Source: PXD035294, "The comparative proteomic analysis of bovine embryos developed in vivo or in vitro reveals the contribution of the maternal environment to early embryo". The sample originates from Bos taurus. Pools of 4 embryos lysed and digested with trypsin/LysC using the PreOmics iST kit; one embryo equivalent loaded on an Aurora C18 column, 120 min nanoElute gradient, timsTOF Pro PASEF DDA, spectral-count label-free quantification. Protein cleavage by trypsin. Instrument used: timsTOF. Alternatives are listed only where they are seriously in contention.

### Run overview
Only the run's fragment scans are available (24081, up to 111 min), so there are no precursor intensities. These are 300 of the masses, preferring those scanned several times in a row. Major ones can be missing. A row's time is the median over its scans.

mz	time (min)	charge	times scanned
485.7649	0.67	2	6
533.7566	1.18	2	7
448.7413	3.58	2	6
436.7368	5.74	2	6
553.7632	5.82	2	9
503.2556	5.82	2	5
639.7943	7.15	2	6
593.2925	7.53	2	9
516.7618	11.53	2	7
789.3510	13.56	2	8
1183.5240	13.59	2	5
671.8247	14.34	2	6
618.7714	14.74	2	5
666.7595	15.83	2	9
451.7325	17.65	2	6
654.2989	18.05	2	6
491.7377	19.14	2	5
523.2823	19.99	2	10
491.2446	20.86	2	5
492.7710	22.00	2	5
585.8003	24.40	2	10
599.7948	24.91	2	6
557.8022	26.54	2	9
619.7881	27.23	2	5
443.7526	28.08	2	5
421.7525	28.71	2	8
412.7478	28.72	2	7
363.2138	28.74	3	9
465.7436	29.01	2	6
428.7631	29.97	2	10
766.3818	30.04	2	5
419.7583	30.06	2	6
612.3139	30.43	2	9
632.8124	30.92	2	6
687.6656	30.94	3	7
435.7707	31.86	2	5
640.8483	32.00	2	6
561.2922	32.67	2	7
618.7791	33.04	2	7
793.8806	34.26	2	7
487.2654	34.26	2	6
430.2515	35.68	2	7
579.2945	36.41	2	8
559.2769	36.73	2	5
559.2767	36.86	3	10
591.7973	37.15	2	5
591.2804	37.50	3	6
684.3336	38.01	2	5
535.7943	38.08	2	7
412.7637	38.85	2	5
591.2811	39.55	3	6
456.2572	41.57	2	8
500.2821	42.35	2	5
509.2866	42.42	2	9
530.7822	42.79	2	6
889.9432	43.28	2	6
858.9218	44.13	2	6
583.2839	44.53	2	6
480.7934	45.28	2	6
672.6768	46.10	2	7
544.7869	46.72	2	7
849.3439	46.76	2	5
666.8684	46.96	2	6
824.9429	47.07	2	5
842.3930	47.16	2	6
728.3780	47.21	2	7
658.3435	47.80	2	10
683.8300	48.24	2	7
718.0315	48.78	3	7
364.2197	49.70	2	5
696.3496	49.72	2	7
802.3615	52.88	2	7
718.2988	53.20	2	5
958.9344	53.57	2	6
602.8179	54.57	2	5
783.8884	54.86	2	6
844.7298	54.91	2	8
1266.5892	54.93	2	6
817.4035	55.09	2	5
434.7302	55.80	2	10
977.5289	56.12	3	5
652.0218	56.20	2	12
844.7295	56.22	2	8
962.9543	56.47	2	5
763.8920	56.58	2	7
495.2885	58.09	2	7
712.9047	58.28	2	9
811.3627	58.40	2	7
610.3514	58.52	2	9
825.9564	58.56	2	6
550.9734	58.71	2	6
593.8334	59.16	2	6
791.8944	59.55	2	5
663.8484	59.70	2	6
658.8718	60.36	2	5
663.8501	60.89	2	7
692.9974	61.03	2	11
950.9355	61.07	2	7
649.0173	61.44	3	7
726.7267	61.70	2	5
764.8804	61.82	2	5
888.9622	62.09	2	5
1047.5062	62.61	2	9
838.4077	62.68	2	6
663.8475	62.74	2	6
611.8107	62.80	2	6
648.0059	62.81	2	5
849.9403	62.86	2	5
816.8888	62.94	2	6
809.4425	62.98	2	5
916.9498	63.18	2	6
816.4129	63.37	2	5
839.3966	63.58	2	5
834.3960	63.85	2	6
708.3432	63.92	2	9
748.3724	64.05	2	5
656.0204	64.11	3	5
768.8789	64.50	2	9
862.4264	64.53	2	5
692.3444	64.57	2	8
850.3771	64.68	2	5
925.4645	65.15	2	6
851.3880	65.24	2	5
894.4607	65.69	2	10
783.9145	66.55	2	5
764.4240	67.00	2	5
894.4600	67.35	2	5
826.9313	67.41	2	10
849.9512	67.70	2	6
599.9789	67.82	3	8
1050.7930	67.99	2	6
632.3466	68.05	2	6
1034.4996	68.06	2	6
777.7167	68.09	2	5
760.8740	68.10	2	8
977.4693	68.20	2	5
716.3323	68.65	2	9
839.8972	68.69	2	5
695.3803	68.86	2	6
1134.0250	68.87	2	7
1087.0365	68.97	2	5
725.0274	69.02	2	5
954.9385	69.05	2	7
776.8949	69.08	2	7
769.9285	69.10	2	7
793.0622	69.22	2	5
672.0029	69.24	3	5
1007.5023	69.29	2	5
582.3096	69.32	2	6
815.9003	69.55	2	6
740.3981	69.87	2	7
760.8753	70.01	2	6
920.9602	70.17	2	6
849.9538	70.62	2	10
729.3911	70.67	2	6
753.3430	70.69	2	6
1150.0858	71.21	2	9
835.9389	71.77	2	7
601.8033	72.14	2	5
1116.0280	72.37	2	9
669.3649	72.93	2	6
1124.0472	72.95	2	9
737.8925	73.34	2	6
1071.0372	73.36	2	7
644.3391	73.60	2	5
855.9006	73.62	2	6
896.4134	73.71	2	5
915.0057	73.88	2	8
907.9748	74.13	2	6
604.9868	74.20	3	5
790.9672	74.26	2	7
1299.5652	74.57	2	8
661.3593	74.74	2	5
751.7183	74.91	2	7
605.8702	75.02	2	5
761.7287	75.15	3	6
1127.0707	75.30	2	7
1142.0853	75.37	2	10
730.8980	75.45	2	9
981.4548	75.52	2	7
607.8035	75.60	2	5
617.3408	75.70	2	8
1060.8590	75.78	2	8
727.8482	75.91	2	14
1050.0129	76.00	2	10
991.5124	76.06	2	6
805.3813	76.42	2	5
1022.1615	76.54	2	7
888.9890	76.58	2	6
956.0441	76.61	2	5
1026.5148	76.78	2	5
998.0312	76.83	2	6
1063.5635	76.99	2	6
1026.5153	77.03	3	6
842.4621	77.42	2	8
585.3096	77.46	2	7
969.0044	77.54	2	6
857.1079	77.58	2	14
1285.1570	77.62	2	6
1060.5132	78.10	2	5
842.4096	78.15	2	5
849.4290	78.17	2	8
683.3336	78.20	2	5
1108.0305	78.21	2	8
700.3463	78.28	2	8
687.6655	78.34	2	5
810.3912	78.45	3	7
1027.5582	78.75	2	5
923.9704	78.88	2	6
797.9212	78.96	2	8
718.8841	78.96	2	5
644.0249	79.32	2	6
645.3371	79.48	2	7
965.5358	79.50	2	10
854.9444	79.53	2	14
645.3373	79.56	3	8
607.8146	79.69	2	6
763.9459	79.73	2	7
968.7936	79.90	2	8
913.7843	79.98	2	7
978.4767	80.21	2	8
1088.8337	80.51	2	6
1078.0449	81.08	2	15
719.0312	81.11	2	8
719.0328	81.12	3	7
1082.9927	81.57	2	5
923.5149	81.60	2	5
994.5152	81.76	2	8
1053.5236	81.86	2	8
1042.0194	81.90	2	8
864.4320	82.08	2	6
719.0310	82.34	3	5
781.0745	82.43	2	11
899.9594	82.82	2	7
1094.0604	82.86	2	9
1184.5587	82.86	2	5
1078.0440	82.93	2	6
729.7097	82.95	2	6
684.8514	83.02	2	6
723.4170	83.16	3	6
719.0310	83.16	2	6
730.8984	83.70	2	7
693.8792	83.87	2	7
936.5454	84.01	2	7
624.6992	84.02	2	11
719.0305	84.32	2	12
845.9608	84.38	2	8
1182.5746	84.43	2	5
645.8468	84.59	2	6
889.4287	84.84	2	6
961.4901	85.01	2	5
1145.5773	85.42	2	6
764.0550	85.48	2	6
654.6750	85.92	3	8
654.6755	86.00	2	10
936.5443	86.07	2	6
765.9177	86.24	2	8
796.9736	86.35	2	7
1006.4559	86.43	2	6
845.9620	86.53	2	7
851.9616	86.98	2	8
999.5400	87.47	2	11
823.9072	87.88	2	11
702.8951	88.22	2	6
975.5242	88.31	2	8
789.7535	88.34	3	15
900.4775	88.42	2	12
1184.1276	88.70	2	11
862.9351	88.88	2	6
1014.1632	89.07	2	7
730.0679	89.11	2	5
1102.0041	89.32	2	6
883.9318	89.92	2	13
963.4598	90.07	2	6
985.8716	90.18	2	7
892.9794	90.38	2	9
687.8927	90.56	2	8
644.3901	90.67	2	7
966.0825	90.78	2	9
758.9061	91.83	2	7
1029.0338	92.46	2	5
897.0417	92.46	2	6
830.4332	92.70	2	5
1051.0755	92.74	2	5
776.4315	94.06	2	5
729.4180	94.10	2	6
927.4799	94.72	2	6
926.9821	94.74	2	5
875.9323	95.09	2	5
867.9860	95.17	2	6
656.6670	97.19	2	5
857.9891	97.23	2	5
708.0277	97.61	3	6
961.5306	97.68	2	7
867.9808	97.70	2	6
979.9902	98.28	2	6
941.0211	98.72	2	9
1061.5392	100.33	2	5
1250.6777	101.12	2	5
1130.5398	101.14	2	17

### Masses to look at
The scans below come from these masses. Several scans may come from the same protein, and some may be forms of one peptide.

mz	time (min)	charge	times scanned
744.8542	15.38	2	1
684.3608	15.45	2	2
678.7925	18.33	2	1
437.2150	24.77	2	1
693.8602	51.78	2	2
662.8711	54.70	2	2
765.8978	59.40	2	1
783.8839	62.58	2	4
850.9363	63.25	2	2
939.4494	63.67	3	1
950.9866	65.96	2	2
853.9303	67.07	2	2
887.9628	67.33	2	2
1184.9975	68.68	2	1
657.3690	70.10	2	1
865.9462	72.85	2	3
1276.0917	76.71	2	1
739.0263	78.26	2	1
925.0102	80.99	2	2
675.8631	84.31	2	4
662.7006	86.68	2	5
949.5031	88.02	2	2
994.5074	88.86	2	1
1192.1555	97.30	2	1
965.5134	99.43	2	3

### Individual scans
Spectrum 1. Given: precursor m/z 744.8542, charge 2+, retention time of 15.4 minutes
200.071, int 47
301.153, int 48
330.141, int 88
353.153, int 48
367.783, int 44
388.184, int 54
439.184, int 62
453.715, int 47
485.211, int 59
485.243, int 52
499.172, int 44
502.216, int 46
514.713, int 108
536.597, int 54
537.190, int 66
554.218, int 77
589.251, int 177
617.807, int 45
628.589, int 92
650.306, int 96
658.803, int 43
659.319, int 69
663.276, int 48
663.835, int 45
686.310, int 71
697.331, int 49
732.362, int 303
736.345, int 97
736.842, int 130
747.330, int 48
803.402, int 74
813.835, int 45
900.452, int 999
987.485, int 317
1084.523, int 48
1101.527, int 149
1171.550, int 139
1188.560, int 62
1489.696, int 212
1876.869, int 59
Fragment assignments: 301.153 = b3, 330.141 = int. QSN, 388.184 = b4, 485.243 = y11-H2O²⁺, 502.216 = b5, 589.251 = b6, 650.306 = y14-NH3²⁺, 658.803 = y14²⁺, 686.310 = b7, 732.362 = y8, 736.345 = precursor-NH3²⁺, 736.842 = precursor-NH3²⁺+i, 803.402 = y9, 900.452 = y10, 987.485 = y11, 1084.523 = y12-NH3, 1101.527 = y12, 1171.550 = y13-NH3, 1188.560 = y13
Ranking: {"TAQSNSPAPASAMAGK": 0.90}

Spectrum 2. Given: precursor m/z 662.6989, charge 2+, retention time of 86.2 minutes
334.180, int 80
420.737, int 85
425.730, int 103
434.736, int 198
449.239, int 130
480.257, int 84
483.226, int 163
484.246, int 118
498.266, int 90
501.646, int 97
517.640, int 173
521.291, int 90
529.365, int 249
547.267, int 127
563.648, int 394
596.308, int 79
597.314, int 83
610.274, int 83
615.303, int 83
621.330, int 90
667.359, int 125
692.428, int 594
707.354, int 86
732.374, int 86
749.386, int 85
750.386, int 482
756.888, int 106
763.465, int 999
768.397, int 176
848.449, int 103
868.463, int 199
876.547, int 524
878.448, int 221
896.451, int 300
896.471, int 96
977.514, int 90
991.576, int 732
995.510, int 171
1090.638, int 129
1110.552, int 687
Fragment assignments: -
Ranking: none found

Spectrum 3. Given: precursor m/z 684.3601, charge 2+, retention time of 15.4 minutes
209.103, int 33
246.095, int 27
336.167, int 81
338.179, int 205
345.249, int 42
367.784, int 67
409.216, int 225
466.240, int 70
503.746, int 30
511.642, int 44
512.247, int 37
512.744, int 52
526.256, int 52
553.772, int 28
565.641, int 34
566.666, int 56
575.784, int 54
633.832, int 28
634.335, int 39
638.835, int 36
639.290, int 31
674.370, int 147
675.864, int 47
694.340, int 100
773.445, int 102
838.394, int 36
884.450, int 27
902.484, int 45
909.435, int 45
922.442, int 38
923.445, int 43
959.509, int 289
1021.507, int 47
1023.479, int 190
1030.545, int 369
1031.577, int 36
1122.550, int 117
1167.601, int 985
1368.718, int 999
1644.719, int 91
Fragment assignments: 209.103 = int. HA, 338.179 = b3, 345.249 = y3, 409.216 = b4, 466.240 = b5, 512.247 = b11²⁺, 575.784 = y12-NH3²⁺, 633.832 = y13²⁺, 634.335 = y13²⁺+i, 674.370 = y7, 694.340 = b7, 773.445 = y8, 838.394 = b9, 902.484 = y9, 909.435 = b10, 959.509 = y10, 1023.479 = b11, 1030.545 = y11, 1122.550 = b12, 1167.601 = y12
Ranking: {"TVHAGEVGSANVVK": 0.99}

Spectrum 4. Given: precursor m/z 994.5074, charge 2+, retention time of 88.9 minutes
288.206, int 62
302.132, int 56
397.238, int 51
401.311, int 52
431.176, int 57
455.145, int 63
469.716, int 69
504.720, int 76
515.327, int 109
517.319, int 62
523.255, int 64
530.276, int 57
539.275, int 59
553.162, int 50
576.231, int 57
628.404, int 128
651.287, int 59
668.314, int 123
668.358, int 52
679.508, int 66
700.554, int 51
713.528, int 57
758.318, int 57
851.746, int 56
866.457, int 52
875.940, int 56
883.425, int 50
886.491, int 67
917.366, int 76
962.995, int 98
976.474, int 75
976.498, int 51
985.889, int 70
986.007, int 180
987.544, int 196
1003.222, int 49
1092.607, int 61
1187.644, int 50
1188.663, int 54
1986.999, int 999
Fragment assignments: 288.206 = y2, 302.132 = int. SVD, 431.176 = int. ESVD, 515.327 = y4, 628.404 = y5, 668.314 = b6-H2O, 886.491 = y7, 986.007 = precursor-NH3²⁺, 987.544 = y8, 1187.644 = y10
Ranking: {"QLEESVDSLTEELVQLR": 0.90}

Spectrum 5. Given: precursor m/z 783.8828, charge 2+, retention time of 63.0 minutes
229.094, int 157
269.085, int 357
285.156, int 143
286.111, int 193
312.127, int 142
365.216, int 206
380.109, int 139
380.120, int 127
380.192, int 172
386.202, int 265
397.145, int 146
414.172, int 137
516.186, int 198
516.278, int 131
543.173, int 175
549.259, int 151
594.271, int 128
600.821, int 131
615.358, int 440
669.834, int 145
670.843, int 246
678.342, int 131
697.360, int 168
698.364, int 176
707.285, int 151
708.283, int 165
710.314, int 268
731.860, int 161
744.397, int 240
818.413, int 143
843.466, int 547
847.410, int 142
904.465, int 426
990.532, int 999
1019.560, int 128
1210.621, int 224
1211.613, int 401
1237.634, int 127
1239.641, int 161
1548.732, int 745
Fragment assignments: 229.094 = b2, 269.085 = b3-NH3, 286.111 = b3, 365.216 = y3, 380.192 = int. EHL, 397.145 = b5-NH3, 414.172 = b5, 615.358 = y5, 669.834 = y12²⁺, 707.285 = b7-NH3, 744.397 = y6, 843.466 = y7, 990.532 = y8, 1210.621 = y10
Ranking: {"NNGAGYFVEHLAFK": 0.99}

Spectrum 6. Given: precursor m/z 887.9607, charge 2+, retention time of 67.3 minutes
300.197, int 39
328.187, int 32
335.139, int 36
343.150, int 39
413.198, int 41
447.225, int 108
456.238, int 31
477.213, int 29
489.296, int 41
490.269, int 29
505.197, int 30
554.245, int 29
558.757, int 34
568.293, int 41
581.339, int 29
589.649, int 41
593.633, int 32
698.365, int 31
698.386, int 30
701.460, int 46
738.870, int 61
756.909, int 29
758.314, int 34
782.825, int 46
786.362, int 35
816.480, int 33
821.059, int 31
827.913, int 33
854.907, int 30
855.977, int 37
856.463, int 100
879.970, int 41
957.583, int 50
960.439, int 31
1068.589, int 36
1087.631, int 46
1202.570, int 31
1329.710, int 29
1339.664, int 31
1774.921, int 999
Fragment assignments: 300.197 = b3, 447.225 = b4, 489.296 = y5, 701.460 = y7, 855.977 = precursor-CH4SO²⁺, 957.583 = y10, 960.439 = b10, 1068.589 = y11-NH3, 1339.664 = b14-H2O
Ranking: {"ISVM(ox)GGEQAANVLATVAK": 0.90}

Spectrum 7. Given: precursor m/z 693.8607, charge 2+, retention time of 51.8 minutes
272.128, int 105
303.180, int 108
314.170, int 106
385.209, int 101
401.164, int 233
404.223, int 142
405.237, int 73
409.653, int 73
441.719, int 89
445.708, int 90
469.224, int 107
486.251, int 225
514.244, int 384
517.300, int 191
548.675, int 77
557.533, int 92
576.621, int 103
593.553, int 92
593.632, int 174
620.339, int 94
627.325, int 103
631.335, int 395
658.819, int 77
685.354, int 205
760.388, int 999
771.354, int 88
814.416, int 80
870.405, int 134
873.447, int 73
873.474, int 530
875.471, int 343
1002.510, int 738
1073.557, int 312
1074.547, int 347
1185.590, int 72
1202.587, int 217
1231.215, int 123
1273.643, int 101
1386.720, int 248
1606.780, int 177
Fragment assignments: 303.180 = y3, 314.170 = b3, 385.209 = b4, 401.164 = int. AEAE, 404.223 = y4, 486.251 = a5, 514.244 = b5, 517.300 = y5, 627.325 = b6, 631.335 = y6, 685.354 = precursor-NH3²⁺, 760.388 = y7, 870.405 = b8, 873.474 = y8, 1002.510 = y9, 1073.557 = y10, 1185.590 = y11-NH3, 1202.587 = y11, 1273.643 = y12, 1386.720 = precursor
Ranking: {"IAEAEIENLTGAR": 0.99}

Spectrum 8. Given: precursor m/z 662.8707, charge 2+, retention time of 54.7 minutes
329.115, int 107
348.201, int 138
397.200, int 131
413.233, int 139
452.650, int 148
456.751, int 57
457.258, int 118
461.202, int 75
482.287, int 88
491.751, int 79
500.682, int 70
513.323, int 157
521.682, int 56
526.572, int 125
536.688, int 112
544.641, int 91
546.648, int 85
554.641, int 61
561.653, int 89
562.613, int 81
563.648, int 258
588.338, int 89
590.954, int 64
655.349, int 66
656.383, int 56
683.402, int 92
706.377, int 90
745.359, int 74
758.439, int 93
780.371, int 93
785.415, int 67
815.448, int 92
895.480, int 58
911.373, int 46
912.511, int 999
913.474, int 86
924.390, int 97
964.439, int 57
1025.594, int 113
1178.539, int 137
Fragment assignments: 413.233 = b4, 588.338 = y5, 758.439 = y7, 815.448 = y8, 895.480 = y9-NH3, 912.511 = y9, 1025.594 = y10
Ranking: {"VAELPGAVEALQK": 0.90}

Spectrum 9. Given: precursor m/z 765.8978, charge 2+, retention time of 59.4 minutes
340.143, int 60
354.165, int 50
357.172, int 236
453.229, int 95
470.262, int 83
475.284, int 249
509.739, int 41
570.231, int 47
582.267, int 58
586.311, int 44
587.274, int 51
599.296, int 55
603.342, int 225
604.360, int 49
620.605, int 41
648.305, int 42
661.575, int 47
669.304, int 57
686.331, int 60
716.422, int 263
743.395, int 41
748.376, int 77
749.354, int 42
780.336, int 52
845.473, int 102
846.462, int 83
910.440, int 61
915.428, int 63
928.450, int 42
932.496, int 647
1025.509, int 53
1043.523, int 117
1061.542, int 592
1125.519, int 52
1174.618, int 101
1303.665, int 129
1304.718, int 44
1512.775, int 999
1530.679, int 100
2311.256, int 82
Fragment assignments: 340.143 = b3-NH3, 357.172 = b3, 453.229 = b4-NH3, 470.262 = b4, 475.284 = y4, 582.267 = b5-NH3, 586.311 = y5-NH3, 599.296 = b5, 603.342 = y5, 669.304 = b6-NH3, 686.331 = b6, 716.422 = y6, 845.473 = y7, 910.440 = b8-H2O, 928.450 = b8, 932.496 = y8, 1043.523 = y9-H2O, 1061.542 = y9, 1125.519 = b10-H2O, 1174.618 = y10, 1303.665 = y11
Ranking: {"QVELESEIQSLQK": 0.99}

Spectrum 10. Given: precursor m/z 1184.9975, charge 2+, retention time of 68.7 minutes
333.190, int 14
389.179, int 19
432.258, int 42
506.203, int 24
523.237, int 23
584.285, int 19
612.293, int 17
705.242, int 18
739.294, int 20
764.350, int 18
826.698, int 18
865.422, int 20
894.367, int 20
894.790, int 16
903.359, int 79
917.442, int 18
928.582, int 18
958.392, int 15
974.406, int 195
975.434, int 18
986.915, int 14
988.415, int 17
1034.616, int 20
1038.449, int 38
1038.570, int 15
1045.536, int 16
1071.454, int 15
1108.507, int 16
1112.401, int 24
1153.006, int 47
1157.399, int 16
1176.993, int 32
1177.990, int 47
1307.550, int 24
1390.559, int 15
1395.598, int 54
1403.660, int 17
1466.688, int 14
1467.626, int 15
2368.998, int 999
Fragment assignments: 333.190 = y2, 432.258 = y3, 903.359 = b7, 974.406 = b8, 1071.454 = b9, 1153.006 = precursor-CH4SO²⁺, 1395.598 = y12, 2368.998 = precursor
Ranking: {"FMVQSM(diox)FAPTDTSDM(ox)EAVWK": 0.25, "FM(diox)VQSMFAPTDTSDM(ox)EAVWK": 0.10}
The peaks do not settle the modification site.

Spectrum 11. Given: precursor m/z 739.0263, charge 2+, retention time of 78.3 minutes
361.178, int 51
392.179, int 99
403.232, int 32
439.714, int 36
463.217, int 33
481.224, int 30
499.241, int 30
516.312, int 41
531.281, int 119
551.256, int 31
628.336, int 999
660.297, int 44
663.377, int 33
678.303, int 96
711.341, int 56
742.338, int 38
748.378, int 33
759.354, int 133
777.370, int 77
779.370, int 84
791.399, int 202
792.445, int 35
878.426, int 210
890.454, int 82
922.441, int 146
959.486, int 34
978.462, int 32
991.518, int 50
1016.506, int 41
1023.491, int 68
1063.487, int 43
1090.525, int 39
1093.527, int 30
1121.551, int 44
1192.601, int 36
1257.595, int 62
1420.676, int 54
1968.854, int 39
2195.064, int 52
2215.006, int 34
Fragment assignments: -
Ranking: no peptide assigned

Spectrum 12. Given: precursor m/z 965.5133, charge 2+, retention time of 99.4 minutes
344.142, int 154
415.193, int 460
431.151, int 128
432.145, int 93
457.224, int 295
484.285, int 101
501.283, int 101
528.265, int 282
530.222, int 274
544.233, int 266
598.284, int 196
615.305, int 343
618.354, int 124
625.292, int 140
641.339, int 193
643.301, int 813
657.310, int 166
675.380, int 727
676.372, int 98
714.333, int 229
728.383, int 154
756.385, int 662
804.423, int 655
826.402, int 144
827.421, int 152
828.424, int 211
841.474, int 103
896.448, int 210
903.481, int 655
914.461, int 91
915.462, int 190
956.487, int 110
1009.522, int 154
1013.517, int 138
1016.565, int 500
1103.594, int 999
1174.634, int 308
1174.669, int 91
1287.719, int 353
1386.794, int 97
Fragment assignments: 344.142 = int. DEV, 415.193 = b3, 431.151 = int. WDE, 457.224 = int. DEVL, 530.222 = int. WDEV, 544.233 = b4, 615.305 = a5, 618.354 = y5, 625.292 = b5-H2O, 643.301 = b5, 675.380 = y6, 756.385 = b6, 804.423 = y7, 827.421 = b7, 896.448 = b8-H2O, 903.481 = y8, 914.461 = b8, 1009.522 = b9-H2O, 1016.565 = y9, 1103.594 = y10, 1174.634 = y11, 1287.719 = y12, 1386.794 = y13
Ranking: {"LWDEVLASLVEGPNFLK": 0.99}

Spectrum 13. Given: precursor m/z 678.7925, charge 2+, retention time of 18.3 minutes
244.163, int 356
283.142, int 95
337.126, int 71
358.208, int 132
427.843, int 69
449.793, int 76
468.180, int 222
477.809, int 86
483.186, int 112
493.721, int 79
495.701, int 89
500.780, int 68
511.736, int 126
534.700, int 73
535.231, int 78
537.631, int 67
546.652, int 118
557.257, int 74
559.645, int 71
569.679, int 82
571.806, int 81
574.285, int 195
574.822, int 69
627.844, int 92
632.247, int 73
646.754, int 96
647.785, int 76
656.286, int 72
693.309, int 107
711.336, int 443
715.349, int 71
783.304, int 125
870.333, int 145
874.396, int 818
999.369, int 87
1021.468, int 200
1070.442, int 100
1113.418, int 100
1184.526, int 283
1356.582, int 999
Fragment assignments: 244.163 = y2, 358.208 = y3, 468.180 = int. HSEN, 483.186 = b4, 557.257 = y5-NH3, 574.285 = y5, 711.336 = y6, 783.304 = b6, 870.333 = b7, 874.396 = y7, 999.369 = b8, 1021.468 = y8, 1113.418 = b9, 1184.526 = y9, 1356.582 = precursor
Ranking: {"GDYFYHSENPK": 0.99}

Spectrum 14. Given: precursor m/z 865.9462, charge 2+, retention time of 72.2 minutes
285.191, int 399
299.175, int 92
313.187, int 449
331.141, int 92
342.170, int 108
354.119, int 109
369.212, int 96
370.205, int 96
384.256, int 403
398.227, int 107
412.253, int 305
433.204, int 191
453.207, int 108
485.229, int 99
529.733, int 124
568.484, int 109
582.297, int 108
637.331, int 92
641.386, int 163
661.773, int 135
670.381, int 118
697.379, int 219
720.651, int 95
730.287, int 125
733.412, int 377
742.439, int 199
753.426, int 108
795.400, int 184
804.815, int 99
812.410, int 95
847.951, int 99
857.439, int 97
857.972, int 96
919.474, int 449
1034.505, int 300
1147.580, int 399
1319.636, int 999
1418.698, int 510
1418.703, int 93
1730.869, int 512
Fragment assignments: 285.191 = a4, 313.187 = b4, 384.256 = a5, 412.253 = b5, 697.379 = b8, 733.412 = y7, 812.410 = b9, 857.439 = precursor-NH3²⁺, 919.474 = y9, 1034.505 = y10, 1147.580 = y11, 1319.636 = y13, 1418.703 = y14
Ranking: {"AAGLVGDLDADSGLTLSR": 0.90}

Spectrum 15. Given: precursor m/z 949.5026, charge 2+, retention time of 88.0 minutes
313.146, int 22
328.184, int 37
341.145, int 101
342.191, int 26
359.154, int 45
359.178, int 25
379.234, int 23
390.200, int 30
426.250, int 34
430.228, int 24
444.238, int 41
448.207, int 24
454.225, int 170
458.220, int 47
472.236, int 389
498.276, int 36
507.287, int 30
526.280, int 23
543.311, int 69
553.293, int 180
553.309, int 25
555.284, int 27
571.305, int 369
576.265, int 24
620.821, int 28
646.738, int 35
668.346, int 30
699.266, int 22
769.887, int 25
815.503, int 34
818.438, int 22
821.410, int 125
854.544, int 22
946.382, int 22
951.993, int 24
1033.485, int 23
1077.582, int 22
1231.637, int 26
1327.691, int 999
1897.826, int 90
Fragment assignments: 341.145 = b4-H2O, 359.154 = b4, 379.234 = int. PPAL, 454.225 = b5-H2O, 472.236 = b5, 507.287 = int. PPALQ, 543.311 = a6, 553.293 = b6-H2O, 571.305 = b6, 818.438 = b9-H2O, 821.410 = y7, 1077.582 = b11, 1327.691 = y12
Ranking: {"DGSVLVPPALQPYLGTDR": 0.90}

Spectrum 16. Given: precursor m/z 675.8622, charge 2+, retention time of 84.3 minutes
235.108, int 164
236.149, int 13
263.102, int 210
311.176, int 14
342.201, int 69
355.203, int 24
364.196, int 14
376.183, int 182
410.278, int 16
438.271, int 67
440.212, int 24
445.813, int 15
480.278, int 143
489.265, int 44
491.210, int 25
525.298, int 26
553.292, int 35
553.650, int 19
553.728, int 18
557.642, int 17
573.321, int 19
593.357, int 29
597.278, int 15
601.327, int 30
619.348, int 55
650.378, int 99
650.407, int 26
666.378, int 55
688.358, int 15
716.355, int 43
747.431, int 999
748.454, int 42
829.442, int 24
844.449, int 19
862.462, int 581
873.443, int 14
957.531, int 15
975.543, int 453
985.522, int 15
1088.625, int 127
Fragment assignments: 235.108 = a2, 263.102 = b2, 342.201 = int. LID, 376.183 = b3, 480.278 = y4, 489.265 = b4, 593.357 = y5, 601.327 = int. PGIGLY, 650.378 = y6, 747.431 = y7, 844.449 = y8-H2O, 862.462 = y8, 957.531 = y9-H2O, 975.543 = y9, 1088.625 = y10
Ranking: {"DFLIDPGIGLYK": 0.99}

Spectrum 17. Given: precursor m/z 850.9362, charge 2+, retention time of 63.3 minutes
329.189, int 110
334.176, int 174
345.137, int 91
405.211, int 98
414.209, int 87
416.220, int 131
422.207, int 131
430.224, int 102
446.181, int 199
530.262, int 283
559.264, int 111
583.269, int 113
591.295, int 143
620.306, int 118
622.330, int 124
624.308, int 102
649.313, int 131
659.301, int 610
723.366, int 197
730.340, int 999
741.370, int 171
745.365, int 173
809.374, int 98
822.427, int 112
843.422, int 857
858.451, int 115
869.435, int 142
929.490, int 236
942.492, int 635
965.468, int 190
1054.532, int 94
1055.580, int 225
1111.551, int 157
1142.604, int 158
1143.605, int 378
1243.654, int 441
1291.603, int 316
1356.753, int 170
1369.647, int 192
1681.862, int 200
Fragment assignments: 329.189 = y3, 345.137 = b4, 416.220 = y4, 530.262 = y5, 559.264 = b6, 622.330 = y12²⁺, 659.301 = y6, 730.340 = y7, 741.370 = b8-H2O, 822.427 = y16²⁺, 843.422 = y8, 858.451 = b9, 942.492 = y9, 1055.580 = y10, 1142.604 = y11, 1243.654 = y12
Ranking: {"GSAEITSLVLAENSPGR": 0.99}

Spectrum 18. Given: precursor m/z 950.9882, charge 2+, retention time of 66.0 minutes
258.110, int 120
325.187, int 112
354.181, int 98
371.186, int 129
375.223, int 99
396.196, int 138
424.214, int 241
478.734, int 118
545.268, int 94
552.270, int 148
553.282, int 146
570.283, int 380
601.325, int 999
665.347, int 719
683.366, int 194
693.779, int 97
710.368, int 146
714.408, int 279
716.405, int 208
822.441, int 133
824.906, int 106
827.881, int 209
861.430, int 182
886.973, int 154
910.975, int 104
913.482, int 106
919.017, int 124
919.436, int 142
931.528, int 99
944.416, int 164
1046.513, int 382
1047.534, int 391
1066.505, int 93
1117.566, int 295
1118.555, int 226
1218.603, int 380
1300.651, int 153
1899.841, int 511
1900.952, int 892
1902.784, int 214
Fragment assignments: 258.110 = b2, 371.186 = b3, 424.214 = b4-H2O, 552.270 = b5-H2O, 570.283 = b5, 601.325 = y5, 665.347 = b6-H2O, 683.366 = b6, 714.408 = y6, 822.441 = y15²⁺, 861.430 = y7, 1046.513 = y9, 1117.566 = y10, 1218.603 = y11, 1300.651 = b12, 1900.952 = precursor
Ranking: {"EQLAQLTAGQM(ox)LPESLR": 0.99}

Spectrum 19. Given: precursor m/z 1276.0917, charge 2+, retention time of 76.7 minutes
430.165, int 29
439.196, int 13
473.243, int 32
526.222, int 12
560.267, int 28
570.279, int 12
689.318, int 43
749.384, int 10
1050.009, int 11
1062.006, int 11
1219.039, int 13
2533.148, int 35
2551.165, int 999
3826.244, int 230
Fragment assignments: 430.165 = b3, 473.243 = y4, 526.222 = b4-NH3, 689.318 = y6
Ranking: {"WNELNVGDVVM(ox)VNYNVESPSNR": 0.60}

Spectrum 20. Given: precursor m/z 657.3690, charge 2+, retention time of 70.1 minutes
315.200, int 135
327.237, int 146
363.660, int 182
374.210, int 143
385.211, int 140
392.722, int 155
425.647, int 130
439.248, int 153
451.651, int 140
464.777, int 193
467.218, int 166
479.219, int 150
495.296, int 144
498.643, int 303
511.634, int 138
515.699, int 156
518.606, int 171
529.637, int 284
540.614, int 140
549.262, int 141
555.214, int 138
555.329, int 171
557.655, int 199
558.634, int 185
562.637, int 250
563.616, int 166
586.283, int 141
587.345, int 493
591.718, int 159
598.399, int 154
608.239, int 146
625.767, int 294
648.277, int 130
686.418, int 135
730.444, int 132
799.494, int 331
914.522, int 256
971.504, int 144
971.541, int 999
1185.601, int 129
Fragment assignments: 587.345 = y5, 686.418 = y6, 799.494 = y7, 914.522 = y8, 971.541 = y9
Ranking: {"TGAIGDLVIIGER": 0.90}

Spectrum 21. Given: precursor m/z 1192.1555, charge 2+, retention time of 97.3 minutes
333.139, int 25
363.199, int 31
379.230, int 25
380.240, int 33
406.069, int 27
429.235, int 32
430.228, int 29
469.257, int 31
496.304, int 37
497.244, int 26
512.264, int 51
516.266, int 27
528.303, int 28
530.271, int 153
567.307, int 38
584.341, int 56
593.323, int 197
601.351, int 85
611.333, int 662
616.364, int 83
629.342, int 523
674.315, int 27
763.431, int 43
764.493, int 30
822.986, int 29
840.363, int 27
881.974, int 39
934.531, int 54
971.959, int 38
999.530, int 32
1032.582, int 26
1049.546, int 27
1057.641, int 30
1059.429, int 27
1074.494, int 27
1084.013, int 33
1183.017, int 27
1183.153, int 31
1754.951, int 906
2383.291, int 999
Fragment assignments: 379.230 = int. PPLA, 429.235 = b4, 512.264 = b5-H2O, 530.271 = b5, 601.351 = a6, 611.333 = b6-H2O, 616.364 = y5, 629.342 = b6, 763.431 = y6, 1183.153 = precursor-H2O²⁺, 1754.951 = y17, 2383.291 = precursor
Ranking: {"LTVDTVPPLAAEGSVAVFNILEK": 0.60}

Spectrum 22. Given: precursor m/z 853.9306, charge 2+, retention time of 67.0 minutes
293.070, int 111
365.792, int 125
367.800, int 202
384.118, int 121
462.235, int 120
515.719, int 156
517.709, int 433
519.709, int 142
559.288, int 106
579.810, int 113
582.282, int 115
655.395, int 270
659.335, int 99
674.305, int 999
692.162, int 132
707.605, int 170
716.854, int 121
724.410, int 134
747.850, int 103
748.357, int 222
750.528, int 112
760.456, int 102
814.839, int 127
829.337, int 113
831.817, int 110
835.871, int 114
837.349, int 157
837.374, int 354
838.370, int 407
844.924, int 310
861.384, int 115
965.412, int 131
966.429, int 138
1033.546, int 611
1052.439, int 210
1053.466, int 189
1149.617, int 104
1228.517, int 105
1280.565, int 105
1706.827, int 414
Fragment assignments: 655.395 = b6, 674.305 = y6, 724.410 = b7-H2O, 747.850 = y13²⁺, 837.374 = y7, 844.924 = precursor-H2O²⁺, 965.412 = y8, 1033.546 = b9, 1280.565 = y11
Ranking: {"VLTLDLSQYPDTEGR": 0.90}

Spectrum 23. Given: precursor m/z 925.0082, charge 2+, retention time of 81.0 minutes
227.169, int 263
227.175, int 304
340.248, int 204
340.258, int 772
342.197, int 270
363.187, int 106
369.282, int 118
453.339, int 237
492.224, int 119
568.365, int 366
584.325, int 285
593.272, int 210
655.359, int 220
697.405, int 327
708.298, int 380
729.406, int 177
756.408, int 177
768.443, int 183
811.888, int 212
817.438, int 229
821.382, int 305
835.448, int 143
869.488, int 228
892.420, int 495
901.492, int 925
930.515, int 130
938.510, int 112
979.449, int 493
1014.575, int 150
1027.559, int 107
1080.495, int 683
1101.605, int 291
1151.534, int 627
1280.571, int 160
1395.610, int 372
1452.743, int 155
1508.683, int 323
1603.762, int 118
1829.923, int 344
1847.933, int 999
Fragment assignments: 817.438 = b8-H2O, 835.448 = b8, 901.492 = y8, 930.515 = b9-H2O, 1014.575 = y9, 1101.605 = y10, 1452.743 = y13
Ranking: {"VLAITSYSIPESIQSLK": 0.90}
Probable second peptide in the scan: ILLLDEATSALDTESEK/2 at m/z 924.47, with 227.175 = b2, 340.258 = b3, 363.187 = y3, 453.339 = b4, 492.224 = y4, 568.365 = b5, 593.272 = y5, 697.405 = b6, 708.298 = y6, 768.443 = b7, 821.382 = y7, 869.488 = b8, 892.420 = y8, 979.449 = y9, 1027.559 = b10, 1080.495 = y10, 1151.534 = y11, 1280.571 = y12, 1508.683 = y14

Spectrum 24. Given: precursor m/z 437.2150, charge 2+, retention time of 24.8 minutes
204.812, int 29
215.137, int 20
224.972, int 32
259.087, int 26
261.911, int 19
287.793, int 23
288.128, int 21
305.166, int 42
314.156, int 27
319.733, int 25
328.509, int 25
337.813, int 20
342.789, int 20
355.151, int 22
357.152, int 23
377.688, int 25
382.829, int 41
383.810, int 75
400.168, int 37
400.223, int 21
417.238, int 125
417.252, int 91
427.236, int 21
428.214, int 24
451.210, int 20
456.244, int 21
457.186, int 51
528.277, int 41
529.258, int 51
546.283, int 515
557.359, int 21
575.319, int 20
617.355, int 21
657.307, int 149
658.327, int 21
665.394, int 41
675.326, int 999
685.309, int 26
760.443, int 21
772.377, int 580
Fragment assignments: 377.688 = y6-H2O²⁺, 417.238 = y3, 428.214 = precursor-H2O²⁺, 457.186 = b4, 528.277 = y4-H2O, 529.258 = y4-NH3, 546.283 = y4, 675.326 = y5, 772.377 = y6
Ranking: {"TPEEIER": 0.99}

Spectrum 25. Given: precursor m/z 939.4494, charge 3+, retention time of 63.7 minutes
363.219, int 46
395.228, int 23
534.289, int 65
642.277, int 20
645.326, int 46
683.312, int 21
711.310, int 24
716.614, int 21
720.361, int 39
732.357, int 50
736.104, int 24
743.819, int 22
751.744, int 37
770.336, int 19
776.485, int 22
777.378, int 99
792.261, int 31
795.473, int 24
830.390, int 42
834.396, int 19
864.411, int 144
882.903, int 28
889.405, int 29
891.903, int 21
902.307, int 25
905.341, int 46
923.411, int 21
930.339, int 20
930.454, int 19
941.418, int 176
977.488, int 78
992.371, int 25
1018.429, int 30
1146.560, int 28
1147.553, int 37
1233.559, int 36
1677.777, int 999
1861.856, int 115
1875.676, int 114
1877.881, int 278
Fragment assignments: -
Ranking: unknown

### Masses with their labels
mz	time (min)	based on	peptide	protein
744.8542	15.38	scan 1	TAQSNSPAPASAMAGK	VAPB
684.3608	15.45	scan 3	TVHAGEVGSANVVK	ADA
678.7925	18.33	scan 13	GDYFYHSENPK	TMEM43
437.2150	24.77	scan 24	TPEEIER	HSPA5
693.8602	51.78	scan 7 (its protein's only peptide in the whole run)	IAEAEIENLTGAR	OTUD6B (rests on one peptide)
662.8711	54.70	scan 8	VAELPGAVEALQK	CKAP4
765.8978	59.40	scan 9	QVELESEIQSLQK	KIF15
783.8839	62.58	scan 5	NNGAGYFVEHLAFK	UQCRC1
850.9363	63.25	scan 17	GSAEITSLVLAENSPGR	SMCHD1
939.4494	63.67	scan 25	not assigned	-
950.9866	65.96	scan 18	EQLAQLTAGQM(ox)LPESLR	KIF15
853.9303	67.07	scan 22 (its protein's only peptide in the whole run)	VLTLDLSQYPDTEGR	SMC1B (rests on one peptide)
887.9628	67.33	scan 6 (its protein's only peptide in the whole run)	ISVM(ox)GGEQAANVLATVAK	MCCC2 (rests on one peptide)
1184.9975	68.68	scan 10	FMVQSM(diox)FAPTDTSDM(ox)EAVWK (only a guess)	VAPB, if the peptide is right
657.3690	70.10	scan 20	TGAIGDLVIIGER	AARS2
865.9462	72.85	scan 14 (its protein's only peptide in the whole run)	AAGLVGDLDADSGLTLSR	TARS2 (rests on one peptide)
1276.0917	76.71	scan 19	WNELNVGDVVM(ox)VNYNVESPSNR (uncertain)	UHRF2, if the peptide is right
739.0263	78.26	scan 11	not assigned	-
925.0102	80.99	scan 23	VLAITSYSIPESIQSLK	ST3GAL4
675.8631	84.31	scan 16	DFLIDPGIGLYK	UHRF2
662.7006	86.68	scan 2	not assigned	-
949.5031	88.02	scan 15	DGSVLVPPALQPYLGTDR	SARS2
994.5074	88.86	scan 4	QLEESVDSLTEELVQLR	KIF5B
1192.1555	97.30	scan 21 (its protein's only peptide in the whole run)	LTVDTVPPLAAEGSVAVFNILEK (uncertain)	Ig-like domain-containing protein (A0A3Q1N5Z4), if the peptide is right (rests on one peptide)
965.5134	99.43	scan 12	LWDEVLASLVEGPNFLK	UHRF2

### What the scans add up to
- Scans 9 and 18: 2 peptides of Kinesin-like protein KIF15 (KIF15, A0AAA9T2V7). These scans cover residues 423-439 and 655-667 of its 1430 residues.
- Scans 12 and 16: 2 peptides of E3 ubiquitin-protein ligase UHRF (UHRF2, F1MFX7). These scans cover residues 118-129 and 709-725 of its 802 residues. Scan 19 may belong here too.